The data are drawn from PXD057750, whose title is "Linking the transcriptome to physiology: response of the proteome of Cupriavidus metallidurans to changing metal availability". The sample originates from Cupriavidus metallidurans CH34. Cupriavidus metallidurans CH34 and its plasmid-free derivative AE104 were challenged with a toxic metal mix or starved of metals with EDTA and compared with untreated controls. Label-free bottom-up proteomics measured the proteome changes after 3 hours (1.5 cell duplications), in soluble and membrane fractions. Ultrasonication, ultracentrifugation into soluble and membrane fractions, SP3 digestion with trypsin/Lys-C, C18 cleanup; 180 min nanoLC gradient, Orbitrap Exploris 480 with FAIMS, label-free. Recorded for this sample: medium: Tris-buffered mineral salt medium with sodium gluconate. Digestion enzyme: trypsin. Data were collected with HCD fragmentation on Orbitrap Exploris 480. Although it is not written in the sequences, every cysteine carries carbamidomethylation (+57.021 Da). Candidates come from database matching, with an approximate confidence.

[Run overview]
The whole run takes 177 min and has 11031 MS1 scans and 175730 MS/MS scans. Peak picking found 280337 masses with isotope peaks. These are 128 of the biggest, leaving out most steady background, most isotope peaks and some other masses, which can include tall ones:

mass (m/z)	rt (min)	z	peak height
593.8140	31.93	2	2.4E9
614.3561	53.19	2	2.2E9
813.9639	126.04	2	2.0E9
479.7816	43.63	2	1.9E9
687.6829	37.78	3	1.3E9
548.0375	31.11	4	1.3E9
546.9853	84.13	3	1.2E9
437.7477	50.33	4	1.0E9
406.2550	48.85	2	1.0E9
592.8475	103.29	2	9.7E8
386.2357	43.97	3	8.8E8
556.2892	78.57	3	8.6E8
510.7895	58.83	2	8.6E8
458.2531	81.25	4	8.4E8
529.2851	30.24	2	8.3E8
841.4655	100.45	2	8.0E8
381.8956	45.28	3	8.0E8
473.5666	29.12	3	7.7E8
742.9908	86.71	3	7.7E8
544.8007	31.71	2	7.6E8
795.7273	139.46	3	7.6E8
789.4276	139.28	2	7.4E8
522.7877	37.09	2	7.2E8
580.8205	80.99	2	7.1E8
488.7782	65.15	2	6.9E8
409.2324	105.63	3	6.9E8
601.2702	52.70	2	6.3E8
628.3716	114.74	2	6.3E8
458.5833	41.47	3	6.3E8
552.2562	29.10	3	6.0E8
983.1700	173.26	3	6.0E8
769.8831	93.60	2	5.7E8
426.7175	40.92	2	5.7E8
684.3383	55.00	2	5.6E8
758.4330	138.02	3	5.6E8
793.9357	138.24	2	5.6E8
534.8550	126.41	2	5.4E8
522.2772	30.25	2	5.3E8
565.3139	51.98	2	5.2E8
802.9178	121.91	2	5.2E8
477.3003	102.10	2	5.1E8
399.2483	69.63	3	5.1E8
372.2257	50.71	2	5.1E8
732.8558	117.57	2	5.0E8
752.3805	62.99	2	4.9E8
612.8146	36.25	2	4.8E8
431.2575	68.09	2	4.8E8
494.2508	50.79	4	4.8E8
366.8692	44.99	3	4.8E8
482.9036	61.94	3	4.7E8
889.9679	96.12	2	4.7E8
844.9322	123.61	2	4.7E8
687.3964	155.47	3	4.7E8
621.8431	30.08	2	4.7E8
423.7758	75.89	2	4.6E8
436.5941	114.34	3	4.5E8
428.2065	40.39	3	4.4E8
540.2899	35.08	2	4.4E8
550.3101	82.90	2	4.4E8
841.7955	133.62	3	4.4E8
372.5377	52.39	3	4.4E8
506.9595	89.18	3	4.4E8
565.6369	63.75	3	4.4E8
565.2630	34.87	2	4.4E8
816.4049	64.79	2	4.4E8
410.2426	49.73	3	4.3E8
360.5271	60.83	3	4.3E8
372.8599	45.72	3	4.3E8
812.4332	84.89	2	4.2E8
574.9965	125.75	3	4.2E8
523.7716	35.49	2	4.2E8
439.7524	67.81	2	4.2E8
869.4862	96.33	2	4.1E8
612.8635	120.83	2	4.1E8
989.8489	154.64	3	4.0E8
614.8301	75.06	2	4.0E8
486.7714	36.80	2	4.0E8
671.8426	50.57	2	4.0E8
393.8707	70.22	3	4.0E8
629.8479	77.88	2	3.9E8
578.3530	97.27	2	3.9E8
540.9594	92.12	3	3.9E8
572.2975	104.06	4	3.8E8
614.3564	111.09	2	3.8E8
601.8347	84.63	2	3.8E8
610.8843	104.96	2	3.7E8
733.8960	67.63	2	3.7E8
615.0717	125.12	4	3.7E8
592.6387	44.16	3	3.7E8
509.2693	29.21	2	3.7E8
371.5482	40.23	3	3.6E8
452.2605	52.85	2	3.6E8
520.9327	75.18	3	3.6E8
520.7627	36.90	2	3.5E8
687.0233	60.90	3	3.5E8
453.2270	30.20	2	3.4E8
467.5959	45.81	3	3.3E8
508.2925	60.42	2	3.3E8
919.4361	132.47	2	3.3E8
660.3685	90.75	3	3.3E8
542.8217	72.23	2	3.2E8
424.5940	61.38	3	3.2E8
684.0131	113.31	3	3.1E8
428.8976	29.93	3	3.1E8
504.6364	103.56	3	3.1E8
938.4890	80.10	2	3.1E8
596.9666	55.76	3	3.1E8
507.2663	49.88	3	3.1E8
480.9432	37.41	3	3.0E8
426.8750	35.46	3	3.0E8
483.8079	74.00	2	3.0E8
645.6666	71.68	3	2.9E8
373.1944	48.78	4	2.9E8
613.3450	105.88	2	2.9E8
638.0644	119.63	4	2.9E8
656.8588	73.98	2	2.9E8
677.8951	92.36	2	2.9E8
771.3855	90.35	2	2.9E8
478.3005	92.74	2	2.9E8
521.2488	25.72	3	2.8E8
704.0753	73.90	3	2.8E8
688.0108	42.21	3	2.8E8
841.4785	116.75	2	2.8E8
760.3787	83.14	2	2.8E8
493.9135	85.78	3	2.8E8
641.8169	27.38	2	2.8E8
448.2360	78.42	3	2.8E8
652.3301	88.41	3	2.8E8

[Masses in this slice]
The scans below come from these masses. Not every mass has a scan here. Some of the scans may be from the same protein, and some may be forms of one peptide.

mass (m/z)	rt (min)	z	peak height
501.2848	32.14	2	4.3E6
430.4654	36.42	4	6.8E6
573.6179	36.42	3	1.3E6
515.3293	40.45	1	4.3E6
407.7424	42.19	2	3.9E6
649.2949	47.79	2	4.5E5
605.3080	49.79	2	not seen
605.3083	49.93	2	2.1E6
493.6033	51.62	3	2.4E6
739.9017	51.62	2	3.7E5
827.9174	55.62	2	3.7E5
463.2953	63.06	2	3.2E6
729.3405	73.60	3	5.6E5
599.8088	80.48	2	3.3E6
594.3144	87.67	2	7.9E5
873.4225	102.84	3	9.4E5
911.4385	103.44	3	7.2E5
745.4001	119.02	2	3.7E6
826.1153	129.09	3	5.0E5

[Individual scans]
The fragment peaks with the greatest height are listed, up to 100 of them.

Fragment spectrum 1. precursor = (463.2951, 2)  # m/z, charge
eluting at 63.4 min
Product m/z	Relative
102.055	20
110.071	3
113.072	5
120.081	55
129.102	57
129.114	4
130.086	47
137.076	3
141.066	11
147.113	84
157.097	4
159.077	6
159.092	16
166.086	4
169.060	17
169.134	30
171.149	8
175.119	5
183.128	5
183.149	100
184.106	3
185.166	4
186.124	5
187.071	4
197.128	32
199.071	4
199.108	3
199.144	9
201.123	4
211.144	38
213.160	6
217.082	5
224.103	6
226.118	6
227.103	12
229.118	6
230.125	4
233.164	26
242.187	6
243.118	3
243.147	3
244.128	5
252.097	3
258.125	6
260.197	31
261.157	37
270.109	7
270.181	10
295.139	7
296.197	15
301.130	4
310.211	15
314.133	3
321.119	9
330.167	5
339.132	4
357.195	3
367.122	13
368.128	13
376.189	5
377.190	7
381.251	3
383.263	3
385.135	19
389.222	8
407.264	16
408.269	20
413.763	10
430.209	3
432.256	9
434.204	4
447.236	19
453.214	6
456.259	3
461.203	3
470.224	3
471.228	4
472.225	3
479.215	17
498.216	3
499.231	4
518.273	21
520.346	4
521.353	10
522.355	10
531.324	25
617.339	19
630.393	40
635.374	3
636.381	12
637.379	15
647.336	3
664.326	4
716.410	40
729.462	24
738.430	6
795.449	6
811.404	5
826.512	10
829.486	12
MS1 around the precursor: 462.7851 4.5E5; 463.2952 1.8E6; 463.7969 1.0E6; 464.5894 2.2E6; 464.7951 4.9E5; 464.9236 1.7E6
Putative peptide: VPVVVGLSR
How sure: secure
Protein: AMP nucleosidase (amn, Q1LAT2)
Fragment annotation:
ion	m/z
imm(R)	129.114
a2	169.134
y1	175.119
b2	197.128
b3	296.197
y8(2+)	413.763
y4	432.256
y5	531.324
y6	630.393
y7	729.462
y8	826.512

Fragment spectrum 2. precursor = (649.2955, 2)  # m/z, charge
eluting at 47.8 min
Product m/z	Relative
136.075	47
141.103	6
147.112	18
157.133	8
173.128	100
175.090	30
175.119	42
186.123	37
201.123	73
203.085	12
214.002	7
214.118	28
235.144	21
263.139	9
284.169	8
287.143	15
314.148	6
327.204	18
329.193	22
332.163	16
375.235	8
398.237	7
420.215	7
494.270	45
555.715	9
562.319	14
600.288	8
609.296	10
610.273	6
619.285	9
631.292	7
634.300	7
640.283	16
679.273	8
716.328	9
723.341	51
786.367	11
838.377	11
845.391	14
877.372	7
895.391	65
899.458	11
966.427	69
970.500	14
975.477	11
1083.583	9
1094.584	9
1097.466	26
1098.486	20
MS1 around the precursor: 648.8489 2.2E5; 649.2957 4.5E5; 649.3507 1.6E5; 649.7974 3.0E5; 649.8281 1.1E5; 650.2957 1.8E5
Putative peptide: SLMAGDGGDGYVR
How sure: secure
Protein: AMP nucleosidase (amn, Q1LAT2)
Fragment annotation:
ion	m/z
imm(Y)	136.075
a2	173.128
int MA-CO	175.090
y1	175.119
b2	201.123
int MA	203.085
int YV-CO	235.144
int YV	263.139
b3-H2O	314.148
b3	332.163
y4	494.270
y5	609.296
p-H2O(2+)	640.283
y7	723.341
y8	838.377
y9-H2O	877.372
y9	895.391
y10	966.427
y11	1097.466

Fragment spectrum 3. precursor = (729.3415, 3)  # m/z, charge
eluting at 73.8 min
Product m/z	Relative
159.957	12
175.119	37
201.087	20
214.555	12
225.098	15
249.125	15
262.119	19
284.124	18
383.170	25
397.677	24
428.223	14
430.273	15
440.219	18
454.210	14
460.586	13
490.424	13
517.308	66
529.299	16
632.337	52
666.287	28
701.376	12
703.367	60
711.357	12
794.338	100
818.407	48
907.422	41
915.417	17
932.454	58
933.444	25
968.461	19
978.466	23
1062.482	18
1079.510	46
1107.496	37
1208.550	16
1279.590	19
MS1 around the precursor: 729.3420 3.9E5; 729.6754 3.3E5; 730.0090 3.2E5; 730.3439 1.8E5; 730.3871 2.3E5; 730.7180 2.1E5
Putative peptide: SSAHPADQLAEFNDADSALAR
How sure: secure
Protein: AMP nucleosidase (amn, Q1LAT2)
Fragment annotation:
ion	m/z
y1	175.119
int AE	201.087
int FN	262.119
int PAD	284.124
b4	383.170
b8(2+)	397.677
y4	430.273
b9(2+)	454.210
y5	517.308
y6	632.337
b7	666.287
y7	703.367
b8	794.338
y8	818.407
b9	907.422
y9-NH3	915.417
y9	932.454
b10	978.466
y10-NH3	1062.482
y10	1079.510
b11	1107.496
y11	1208.550
y12	1279.590

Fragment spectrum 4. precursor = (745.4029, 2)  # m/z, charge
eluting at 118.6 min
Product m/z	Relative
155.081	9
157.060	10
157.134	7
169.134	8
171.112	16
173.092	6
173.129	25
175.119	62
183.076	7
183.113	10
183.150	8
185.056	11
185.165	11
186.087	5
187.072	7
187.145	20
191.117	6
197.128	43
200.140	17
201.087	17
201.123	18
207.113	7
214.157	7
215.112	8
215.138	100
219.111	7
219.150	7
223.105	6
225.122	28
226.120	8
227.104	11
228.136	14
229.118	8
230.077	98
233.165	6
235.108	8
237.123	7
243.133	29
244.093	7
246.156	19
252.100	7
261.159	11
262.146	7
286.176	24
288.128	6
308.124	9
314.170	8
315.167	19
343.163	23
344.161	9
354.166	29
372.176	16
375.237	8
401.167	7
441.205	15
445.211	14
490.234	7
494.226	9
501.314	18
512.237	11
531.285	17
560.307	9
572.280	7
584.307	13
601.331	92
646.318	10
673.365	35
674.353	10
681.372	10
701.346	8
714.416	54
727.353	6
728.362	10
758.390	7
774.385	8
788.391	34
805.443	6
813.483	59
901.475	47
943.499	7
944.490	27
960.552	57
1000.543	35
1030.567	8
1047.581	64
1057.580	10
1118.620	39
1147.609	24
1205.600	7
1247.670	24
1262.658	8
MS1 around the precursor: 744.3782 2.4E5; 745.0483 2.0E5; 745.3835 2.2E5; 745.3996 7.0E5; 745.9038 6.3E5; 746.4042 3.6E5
Putative peptide: ELEASFVLPELSR
How sure: probable
Protein: AMP nucleosidase (amn, Q1LAT2)
Fragment annotation:
ion	m/z
int EA-CO	173.092
int LS-CO	173.129
y1	175.119
int EA-H2O	183.076
int LS-H2O	183.113
int EA	201.087
int LS	201.123
int SF-CO	207.113
a2	215.138
b2-H2O	225.122
int PE	227.104
int SF	235.108
b2	243.133
int LEA	314.170
b3-H2O	354.166
b3	372.176
y3	375.237
b5-H2O	512.237
y5-NH3	584.307
y5	601.331
y6	714.416
y7	813.483
y8	960.552
y9-NH3	1030.567
y9	1047.581
y10	1118.620
y11	1247.670

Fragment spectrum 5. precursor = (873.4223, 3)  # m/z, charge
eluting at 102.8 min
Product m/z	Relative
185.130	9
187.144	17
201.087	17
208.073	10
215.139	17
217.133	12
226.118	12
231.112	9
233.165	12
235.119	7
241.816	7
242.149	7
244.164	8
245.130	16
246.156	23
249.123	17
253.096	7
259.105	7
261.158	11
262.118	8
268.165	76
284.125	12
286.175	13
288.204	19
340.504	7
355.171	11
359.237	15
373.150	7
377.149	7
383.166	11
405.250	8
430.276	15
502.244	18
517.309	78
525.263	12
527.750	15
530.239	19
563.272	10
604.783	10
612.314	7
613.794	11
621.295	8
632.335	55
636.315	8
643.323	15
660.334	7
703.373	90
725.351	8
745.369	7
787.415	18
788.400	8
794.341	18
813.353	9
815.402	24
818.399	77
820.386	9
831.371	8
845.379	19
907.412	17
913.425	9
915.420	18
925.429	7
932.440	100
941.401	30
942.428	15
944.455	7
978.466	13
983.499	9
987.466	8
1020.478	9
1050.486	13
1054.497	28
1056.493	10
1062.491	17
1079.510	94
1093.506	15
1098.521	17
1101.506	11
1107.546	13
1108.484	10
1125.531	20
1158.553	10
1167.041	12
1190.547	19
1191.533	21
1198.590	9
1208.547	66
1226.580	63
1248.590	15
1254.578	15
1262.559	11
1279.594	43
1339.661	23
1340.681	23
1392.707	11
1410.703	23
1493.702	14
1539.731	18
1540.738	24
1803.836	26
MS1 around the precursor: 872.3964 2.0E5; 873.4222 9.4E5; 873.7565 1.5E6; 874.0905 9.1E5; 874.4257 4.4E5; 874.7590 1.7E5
Compared with scan 3, this peptide measures about 432.24 Da heavier. Shared peaks include scan 3's y5, y6, y7, y8, y9, y10, y11 and y12. Shifted by that mass, divided by the ion's charge: that scan's b4 to 815.402 (b8 here), b7 to 1098.521 (b11 here), b8 to 1226.580 (b12 here), b8(2+) to 613.794 (b12(2+) here), b9 to 1339.661 (b13 here).
Putative peptide: ATIFSSAHPADQLAEFNDADSALAR
How sure: secure
Protein: AMP nucleosidase (amn, Q1LAT2)
Fragment annotation:
ion	m/z
int LA	185.130
int TI-CO	187.144
int AE	201.087
int TI	215.139
int IF-CO	233.165
int HP	235.119
int QL	242.149
y2	246.156
int IF	261.158
int FN	262.118
b3-H2O	268.165
int PAD	284.125
b3	286.175
y3	359.237
int SSAH	383.166
y4	430.276
y5	517.309
int PADQL	525.263
y11(2+)	604.783
b12(2+)	613.794
y6	632.335
b7-H2O	660.334
y7	703.373
b8	815.402
y8	818.399
y16-NH3(2+)	845.379
y9-NH3	915.420
y9	932.440
b10	983.499
y10-NH3	1062.491
y10	1079.510
y21(2+)	1093.506
b11	1098.521
y22(2+)	1167.041
y11-H2O	1190.547
y11-NH3	1191.533
a12	1198.590
y11	1208.547
b12	1226.580
y12-NH3	1262.559
y12	1279.594
b13	1339.661
b14	1410.703
b15	1539.731
b15 13C	1540.738
y17	1803.836

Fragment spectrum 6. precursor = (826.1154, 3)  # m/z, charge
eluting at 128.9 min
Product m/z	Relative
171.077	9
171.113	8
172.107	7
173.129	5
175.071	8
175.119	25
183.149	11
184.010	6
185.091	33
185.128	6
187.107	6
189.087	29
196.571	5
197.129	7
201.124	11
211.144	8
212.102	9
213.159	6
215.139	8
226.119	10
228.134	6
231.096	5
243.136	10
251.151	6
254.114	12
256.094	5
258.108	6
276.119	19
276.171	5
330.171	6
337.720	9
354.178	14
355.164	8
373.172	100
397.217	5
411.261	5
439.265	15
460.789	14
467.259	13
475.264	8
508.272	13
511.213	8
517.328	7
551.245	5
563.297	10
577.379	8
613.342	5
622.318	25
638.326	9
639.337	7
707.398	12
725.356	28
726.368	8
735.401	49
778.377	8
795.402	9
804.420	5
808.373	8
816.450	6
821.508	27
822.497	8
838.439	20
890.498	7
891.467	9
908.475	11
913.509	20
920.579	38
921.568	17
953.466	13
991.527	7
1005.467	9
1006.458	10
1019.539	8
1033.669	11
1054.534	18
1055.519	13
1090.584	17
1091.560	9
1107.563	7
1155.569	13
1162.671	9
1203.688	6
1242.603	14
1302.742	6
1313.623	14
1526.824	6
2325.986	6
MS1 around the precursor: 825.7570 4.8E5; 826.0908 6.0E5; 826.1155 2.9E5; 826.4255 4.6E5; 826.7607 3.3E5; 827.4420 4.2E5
Putative peptide: RPIPLPFVIEASTTDISYTQAR selected as M+1
How sure: secure
Protein: AMP nucleosidase (amn, Q1LAT2)
Fragment annotation:
ion	m/z
y1	175.119
b6(2+)	337.720
y6-H2O(2+)	354.178
b7(2+)	411.261
b8(2+)	460.789
y4	475.264
b9(2+)	517.328
b5	577.379
y5	638.326
y6	725.356
y14(2+)	778.377
b7	821.508
y7	838.439
b8	920.579
y8	953.466
b9	1033.669
y9	1054.534
y10	1155.569
y11	1242.603
b12-H2O	1302.742
y12	1313.623

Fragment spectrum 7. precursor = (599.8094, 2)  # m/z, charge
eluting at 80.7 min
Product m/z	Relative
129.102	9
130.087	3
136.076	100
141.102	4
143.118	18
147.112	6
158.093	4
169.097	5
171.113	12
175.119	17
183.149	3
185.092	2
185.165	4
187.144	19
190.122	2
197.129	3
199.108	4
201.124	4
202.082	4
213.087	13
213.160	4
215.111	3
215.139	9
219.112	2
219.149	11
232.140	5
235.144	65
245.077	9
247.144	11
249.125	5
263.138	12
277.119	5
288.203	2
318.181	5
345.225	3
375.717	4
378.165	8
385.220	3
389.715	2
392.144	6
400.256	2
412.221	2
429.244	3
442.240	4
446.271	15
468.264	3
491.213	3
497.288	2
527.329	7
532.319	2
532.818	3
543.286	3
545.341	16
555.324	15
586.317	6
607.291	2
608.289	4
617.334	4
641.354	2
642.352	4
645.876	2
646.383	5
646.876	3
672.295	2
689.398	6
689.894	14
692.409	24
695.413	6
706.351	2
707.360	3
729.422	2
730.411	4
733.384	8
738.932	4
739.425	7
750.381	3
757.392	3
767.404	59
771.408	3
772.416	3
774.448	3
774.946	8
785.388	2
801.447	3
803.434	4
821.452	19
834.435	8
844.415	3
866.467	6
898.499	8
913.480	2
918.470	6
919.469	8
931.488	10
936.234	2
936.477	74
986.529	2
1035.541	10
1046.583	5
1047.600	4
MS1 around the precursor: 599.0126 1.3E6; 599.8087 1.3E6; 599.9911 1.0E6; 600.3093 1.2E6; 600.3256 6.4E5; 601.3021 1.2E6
Putative peptide: YVDEFVTLGR
How sure: secure
Protein: AMP nucleosidase (amn, Q1LAT2)
Fragment annotation:
ion	m/z
imm(Y)	136.076
int LG-CO	143.118
y1-NH3	158.093
int LG	171.113
y1	175.119
int TL-CO	187.144
int TL-H2O	197.129
int VT	201.124
y2-NH3	215.111
int TL	215.139
int FV-CO	219.149
y2	232.140
a2	235.144
int DE	245.077
int FV	247.144
int EF-CO	249.125
b2	263.138
int EF	277.119
y3	345.225
b3	378.165
int DEF	392.144
y4-NH3	429.244
y4	446.271
int VDEF	491.213
y5-H2O	527.329
y5	545.341
y6	692.409
y7-H2O	803.434
y7	821.452
y8-H2O	918.470
y8	936.477
y9	1035.541

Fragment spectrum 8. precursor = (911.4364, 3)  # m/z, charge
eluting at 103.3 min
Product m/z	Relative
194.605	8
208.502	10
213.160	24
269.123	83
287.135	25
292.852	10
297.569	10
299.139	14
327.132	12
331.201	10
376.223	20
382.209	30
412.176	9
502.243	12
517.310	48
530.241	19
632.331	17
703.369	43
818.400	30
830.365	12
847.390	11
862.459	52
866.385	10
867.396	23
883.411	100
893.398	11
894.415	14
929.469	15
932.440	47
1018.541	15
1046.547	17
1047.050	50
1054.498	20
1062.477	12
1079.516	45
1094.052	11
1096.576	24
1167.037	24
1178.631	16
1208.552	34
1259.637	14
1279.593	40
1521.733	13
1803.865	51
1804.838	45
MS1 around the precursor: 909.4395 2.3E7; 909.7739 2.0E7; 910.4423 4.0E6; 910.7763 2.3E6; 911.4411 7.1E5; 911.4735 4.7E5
Relative to scan 5, this peptide measures about 114.04 Da heavier. The peaks in common include that scan's y7, y8, y9, y10, y11, y12, y17 and y22(2+).
Putative peptide: NATIFSSAHPADQLAEFNDADSALAR
How sure: probable
Protein: AMP nucleosidase (amn, Q1LAT2)
Fragment annotation:
ion	m/z
b3-H2O	269.123
b3	287.135
b4-H2O	382.209
y5	517.310
y6	632.331
y7	703.369
y8	818.400
y9	932.440
y10-NH3	1062.477
y10	1079.516
y22(2+)	1167.037
y11	1208.552
y12	1279.593
y17	1803.865

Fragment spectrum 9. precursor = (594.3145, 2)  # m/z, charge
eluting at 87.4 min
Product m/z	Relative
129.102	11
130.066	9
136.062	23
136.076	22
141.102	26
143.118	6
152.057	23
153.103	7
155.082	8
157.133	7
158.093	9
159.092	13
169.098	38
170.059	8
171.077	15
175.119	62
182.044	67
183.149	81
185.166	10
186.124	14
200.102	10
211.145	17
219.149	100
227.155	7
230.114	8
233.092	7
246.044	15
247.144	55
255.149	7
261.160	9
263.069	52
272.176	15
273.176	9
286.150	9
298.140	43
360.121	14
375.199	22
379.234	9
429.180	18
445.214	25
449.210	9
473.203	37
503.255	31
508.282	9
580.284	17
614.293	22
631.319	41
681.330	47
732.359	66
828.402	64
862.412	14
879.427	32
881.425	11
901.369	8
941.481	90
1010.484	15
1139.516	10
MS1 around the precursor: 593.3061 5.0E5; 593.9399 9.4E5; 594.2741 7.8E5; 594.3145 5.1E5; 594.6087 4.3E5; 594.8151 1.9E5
Putative peptide: FVLFTNYQR
How sure: secure
Protein: AMP nucleosidase (amn, Q1LAT2)
Fragment annotation:
ion	m/z
imm(Y)	136.076
y1-NH3	158.093
y1	175.119
a2	219.149
b2	247.144
y2-NH3	286.150
y3-NH3	449.210
y4	580.284
y5	681.330
y6	828.402
y7	941.481
Further peaks fit a co-eluting peptide: DMPIPAEM[+15.9949]FTQQAER (3+, m/z 593.94): y3 375.199, y4 503.255, y5 631.319, y6 732.359, y7 879.427

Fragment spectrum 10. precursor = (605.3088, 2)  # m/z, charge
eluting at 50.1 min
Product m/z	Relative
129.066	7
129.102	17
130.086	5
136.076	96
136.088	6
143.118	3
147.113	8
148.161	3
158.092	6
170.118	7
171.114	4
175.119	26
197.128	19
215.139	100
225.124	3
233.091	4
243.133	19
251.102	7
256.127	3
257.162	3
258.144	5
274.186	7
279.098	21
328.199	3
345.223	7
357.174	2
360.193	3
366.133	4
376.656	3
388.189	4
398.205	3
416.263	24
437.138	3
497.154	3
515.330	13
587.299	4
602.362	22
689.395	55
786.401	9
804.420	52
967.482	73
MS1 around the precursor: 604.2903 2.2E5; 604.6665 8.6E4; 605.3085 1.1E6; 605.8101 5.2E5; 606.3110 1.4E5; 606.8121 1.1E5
Putative peptide: EIYDSSVAAVR
How sure: secure
Protein: AMP nucleosidase (amn, Q1LAT2)
Fragment annotation:
ion	m/z
imm(Y)	136.076
int VA-CO	143.118
y1-NH3	158.092
int VA	171.114
y1	175.119
a2	215.139
b2-H2O	225.124
b2	243.133
int YD-CO	251.102
y2-NH3	257.162
int SVA	258.144
y2	274.186
int YD	279.098
y3-NH3	328.199
y3	345.223
b3-H2O	388.189
y4	416.263
y5	515.330
y6	602.362
y7	689.395
y8-H2O	786.401
y8	804.420
y9	967.482

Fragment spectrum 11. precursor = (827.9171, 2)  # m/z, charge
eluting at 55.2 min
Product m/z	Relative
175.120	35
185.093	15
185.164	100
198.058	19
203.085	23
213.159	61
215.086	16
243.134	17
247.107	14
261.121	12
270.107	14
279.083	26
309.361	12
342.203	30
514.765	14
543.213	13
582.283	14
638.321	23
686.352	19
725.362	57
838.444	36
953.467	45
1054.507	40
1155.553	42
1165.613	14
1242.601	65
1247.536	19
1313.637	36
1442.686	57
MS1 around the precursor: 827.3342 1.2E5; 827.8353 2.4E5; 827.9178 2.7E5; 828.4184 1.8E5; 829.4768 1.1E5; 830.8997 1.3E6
Putative peptide: VIEASTTDISYTQAR
How sure: secure
Protein: AMP nucleosidase (amn, Q1LAT2)
Fragment annotation:
ion	m/z
y1	175.120
a2	185.164
b2	213.159
int IE	243.134
b3	342.203
y5	638.321
y6	725.362
y7	838.444
y8	953.467
y9	1054.507
y10	1155.553
y11	1242.601
y12	1313.637
y13	1442.686

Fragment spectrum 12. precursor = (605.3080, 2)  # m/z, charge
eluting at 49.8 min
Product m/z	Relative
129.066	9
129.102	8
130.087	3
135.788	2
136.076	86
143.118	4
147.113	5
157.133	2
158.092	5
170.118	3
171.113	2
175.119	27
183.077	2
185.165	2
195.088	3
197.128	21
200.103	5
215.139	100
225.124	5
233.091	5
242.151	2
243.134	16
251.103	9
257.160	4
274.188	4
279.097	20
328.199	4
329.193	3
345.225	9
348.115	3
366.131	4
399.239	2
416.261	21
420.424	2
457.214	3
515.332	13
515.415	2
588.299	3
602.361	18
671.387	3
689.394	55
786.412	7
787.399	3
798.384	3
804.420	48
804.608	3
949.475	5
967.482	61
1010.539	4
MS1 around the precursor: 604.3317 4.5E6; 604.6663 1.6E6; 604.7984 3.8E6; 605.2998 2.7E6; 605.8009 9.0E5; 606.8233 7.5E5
The same precursor as scan 10 and at about the same time. Shared peaks include that scan's y2, y3, y4, y5, y6, y7, y8 and y9.
Putative peptide: EIYDSSVAAVR
How sure: secure
Protein: AMP nucleosidase (amn, Q1LAT2)
Fragment annotation:
ion	m/z
imm(Y)	136.076
int VA-CO	143.118
y1-NH3	158.092
int VA	171.113
y1	175.119
a2	215.139
b2-H2O	225.124
int VAA	242.151
b2	243.134
int YD-CO	251.103
y2-NH3	257.160
y2	274.188
int YD	279.097
y3-NH3	328.199
y3	345.225
int YDS	366.131
y4-NH3	399.239
y4	416.261
y5	515.332
y6	602.361
y7-H2O	671.387
y7	689.394
y8-H2O	786.412
y8-NH3	787.399
y8	804.420
y9-H2O	949.475
y9	967.482

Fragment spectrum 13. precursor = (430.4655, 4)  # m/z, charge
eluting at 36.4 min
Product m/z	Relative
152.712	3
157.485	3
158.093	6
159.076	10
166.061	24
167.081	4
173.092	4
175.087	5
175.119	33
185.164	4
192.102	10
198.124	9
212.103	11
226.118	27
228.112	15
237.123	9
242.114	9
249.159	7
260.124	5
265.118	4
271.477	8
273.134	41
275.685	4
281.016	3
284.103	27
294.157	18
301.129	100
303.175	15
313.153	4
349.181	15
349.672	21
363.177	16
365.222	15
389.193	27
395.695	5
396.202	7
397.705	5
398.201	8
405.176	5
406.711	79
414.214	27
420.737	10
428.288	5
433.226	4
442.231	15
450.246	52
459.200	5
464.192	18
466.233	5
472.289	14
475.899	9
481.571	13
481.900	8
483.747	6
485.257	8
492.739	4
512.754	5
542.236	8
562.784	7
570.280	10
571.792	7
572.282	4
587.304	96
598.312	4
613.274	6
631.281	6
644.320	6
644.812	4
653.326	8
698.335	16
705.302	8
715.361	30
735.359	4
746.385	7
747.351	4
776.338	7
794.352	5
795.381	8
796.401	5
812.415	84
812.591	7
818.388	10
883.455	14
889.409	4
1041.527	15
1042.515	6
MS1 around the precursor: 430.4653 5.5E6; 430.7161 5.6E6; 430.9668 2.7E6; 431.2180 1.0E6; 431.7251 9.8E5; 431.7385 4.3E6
Putative peptide: LYHYTGTAPQHFQR
How sure: secure
Protein: AMP nucleosidase (amn, Q1LAT2)
Fragment annotation:
ion	m/z
y1-NH3	158.093
int TG	159.076
int TA	173.092
y1	175.119
int PQ-CO	198.124
int PQ	226.118
int YT-CO	237.123
int TGT-H2O	242.114
a2	249.159
int TGT	260.124
int YT	265.118
y6(3+)	271.477
int YH-CO	273.134
y4(2+)	294.157
int YH	301.129
y2	303.175
y5-NH3(2+)	349.672
int PQH	363.177
b3-H2O	396.202
y6-NH3(2+)	398.201
y6(2+)	406.711
b3	414.214
y3-NH3	433.226
y7(2+)	442.231
y3	450.246
int HYTG	459.200
int YHY	464.192
y12(3+)	481.571
y8-H2O(2+)	483.747
y9-NH3(2+)	512.754
y10-H2O(2+)	562.784
y4-NH3	570.280
y10(2+)	571.792
y4	587.304
y11-H2O(2+)	644.320
y11-NH3(2+)	644.812
y11(2+)	653.326
y5-NH3	698.335
y5	715.361
b6	735.359
y6-NH3	795.381
y6	812.415
b7-H2O	818.388
y7	883.455
b8-H2O	889.409
y9	1041.527

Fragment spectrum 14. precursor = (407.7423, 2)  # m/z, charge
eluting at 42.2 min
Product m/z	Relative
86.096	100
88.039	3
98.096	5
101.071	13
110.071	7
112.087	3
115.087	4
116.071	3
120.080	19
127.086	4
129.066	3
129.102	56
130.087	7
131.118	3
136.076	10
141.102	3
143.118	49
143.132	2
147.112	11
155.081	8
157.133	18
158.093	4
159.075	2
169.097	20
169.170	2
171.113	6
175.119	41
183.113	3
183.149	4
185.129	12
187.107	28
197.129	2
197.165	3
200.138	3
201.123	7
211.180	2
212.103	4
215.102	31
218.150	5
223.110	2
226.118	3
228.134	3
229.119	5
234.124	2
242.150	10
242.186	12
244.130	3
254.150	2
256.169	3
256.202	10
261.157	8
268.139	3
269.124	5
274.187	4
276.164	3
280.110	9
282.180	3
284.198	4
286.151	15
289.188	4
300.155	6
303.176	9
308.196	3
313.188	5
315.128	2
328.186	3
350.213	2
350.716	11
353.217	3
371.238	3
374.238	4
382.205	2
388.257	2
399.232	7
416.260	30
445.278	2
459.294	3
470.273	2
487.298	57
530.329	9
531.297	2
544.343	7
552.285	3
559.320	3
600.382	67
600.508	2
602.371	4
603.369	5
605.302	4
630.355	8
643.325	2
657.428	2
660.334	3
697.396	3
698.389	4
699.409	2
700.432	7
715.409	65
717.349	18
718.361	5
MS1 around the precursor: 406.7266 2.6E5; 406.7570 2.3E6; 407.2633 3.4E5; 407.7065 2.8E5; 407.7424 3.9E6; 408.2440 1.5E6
Putative peptide: VDLALQR
How sure: probable
Protein: AMP nucleosidase (amn, Q1LAT2)
Fragment annotation:
ion	m/z
imm(L/I)	86.096
imm(D)	88.039
imm(Q)	101.071
imm(R-NH3)	112.087
int LA-CO	157.133
y1-NH3	158.093
y1	175.119
int LA	185.129
a2	187.107
int DL-CO	201.123
b2	215.102
int DL	229.119
int LQ	242.150
y2-NH3	286.151
int DLA	300.155
y2	303.176
int ALQ	313.188
b3	328.186
y3	416.260
y4-NH3	470.273
y4	487.298
y5	600.382
y6-H2O	697.396
y6-NH3	698.389
y6	715.409

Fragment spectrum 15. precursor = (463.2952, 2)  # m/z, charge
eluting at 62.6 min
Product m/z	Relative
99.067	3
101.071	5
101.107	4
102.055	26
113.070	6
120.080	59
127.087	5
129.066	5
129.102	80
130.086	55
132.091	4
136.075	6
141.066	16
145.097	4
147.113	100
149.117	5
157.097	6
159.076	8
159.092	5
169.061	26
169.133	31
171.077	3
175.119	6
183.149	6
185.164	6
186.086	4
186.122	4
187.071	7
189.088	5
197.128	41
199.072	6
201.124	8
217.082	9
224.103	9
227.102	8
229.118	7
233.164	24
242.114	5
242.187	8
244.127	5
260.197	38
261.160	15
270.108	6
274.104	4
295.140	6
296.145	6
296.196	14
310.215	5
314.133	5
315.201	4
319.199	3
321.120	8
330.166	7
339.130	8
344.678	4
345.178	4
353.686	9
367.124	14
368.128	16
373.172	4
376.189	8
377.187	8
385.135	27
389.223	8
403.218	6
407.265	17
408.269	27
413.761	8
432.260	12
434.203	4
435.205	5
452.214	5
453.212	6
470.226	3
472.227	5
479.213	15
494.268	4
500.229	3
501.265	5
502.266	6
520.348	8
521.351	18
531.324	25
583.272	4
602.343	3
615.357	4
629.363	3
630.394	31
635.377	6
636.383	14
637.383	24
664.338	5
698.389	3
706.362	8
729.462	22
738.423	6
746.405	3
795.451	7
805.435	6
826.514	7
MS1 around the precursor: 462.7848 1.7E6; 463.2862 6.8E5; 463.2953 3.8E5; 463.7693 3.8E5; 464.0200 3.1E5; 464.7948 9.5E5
Same precursor as scan 1. Shared peaks include scan 1's b3, y1, y4, y5, y6, y7, y8 and y8(2+).
Putative peptide: VPVVVGLSR
How sure: secure
Protein: AMP nucleosidase (amn, Q1LAT2)
Fragment annotation:
ion	m/z
a2	169.133
y1	175.119
b2	197.128
b3	296.196
y8(2+)	413.761
y4	432.260
y5	531.324
y6	630.394
y7	729.462
y8	826.514

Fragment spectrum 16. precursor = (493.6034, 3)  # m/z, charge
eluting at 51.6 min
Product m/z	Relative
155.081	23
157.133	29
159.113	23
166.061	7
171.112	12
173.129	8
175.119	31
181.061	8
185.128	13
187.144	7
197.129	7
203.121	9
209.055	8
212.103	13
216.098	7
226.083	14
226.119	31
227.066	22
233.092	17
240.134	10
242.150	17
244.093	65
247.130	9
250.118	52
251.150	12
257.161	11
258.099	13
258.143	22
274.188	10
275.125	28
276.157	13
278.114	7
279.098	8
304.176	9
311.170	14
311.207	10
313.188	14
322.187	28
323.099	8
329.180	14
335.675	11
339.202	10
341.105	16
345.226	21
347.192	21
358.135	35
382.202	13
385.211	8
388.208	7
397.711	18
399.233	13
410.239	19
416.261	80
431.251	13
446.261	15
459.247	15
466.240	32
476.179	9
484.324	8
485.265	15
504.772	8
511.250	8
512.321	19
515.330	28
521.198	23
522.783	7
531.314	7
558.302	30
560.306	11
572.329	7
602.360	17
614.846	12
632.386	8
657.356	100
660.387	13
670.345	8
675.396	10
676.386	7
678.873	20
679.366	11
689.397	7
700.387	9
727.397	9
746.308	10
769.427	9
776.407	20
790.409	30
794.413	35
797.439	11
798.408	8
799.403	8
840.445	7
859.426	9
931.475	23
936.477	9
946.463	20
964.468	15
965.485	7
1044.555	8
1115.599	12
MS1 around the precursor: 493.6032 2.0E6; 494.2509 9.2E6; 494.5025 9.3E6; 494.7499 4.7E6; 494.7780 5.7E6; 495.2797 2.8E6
Against scan 10, the neutral mass is about 269.19 Da heavier. Recurring here: scan 10's y1, y2, y3, y4, y5, y6 and y7. Moved by the same mass: scan 10's b2 to 512.321 (b4 here).
Putative peptide: IREIYDSSVAAVR
How sure: secure
Protein: AMP nucleosidase (amn, Q1LAT2)
Fragment annotation:
ion	m/z
y1	175.119
y2-NH3	257.161
y2	274.188
y3	345.226
b3-NH3	382.202
b3	399.233
y4	416.261
a4	484.324
b4	512.321
y5	515.330
y6	602.360
y7	689.397
b6	790.409
b7-H2O	859.426
a8	936.477
b8-H2O	946.463
b8	964.468
Further peaks fit a co-eluting peptide: DQNYPGAIAIHHPNVAEK (4+, m/z 494.25): b2 244.093, y2 276.157, y3 347.192, b3 358.135, y4 446.261, b4 521.198, y5 560.306, y6 657.356, b7 746.308, y7 794.413, y8 931.475, y9 1044.555, y10 1115.599

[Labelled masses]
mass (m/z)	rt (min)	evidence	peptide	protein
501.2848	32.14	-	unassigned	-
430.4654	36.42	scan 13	LYHYTGTAPQHFQR	amn
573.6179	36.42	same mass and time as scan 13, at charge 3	LYHYTGTAPQHFQR	amn
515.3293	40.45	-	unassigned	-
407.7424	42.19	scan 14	VDLALQR	amn
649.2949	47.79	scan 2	SLMAGDGGDGYVR	amn
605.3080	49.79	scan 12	EIYDSSVAAVR	amn
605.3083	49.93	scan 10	EIYDSSVAAVR	amn
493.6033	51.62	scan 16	IREIYDSSVAAVR	amn
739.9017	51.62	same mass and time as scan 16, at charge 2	IREIYDSSVAAVR	amn
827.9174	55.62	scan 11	VIEASTTDISYTQAR	amn
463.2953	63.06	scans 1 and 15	VPVVVGLSR	amn
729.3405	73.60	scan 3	SSAHPADQLAEFNDADSALAR	amn
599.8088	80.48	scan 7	YVDEFVTLGR	amn
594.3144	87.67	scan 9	FVLFTNYQR	amn
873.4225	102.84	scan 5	ATIFSSAHPADQLAEFNDADSALAR	amn
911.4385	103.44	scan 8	NATIFSSAHPADQLAEFNDADSALAR	amn
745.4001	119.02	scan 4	ELEASFVLPELSR	amn
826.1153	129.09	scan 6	RPIPLPFVIEASTTDISYTQAR selected as M+1	amn

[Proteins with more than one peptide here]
- Scans 1, 2, 3, 4, 5, 6, 7, 8, 9, 10, 11, 12, 13, 14, 15 and 16: 14 peptides of AMP nucleosidase (amn, Q1LAT2). These scans cover residues 6-44, 120-163 and 191-243 of its 496 residues.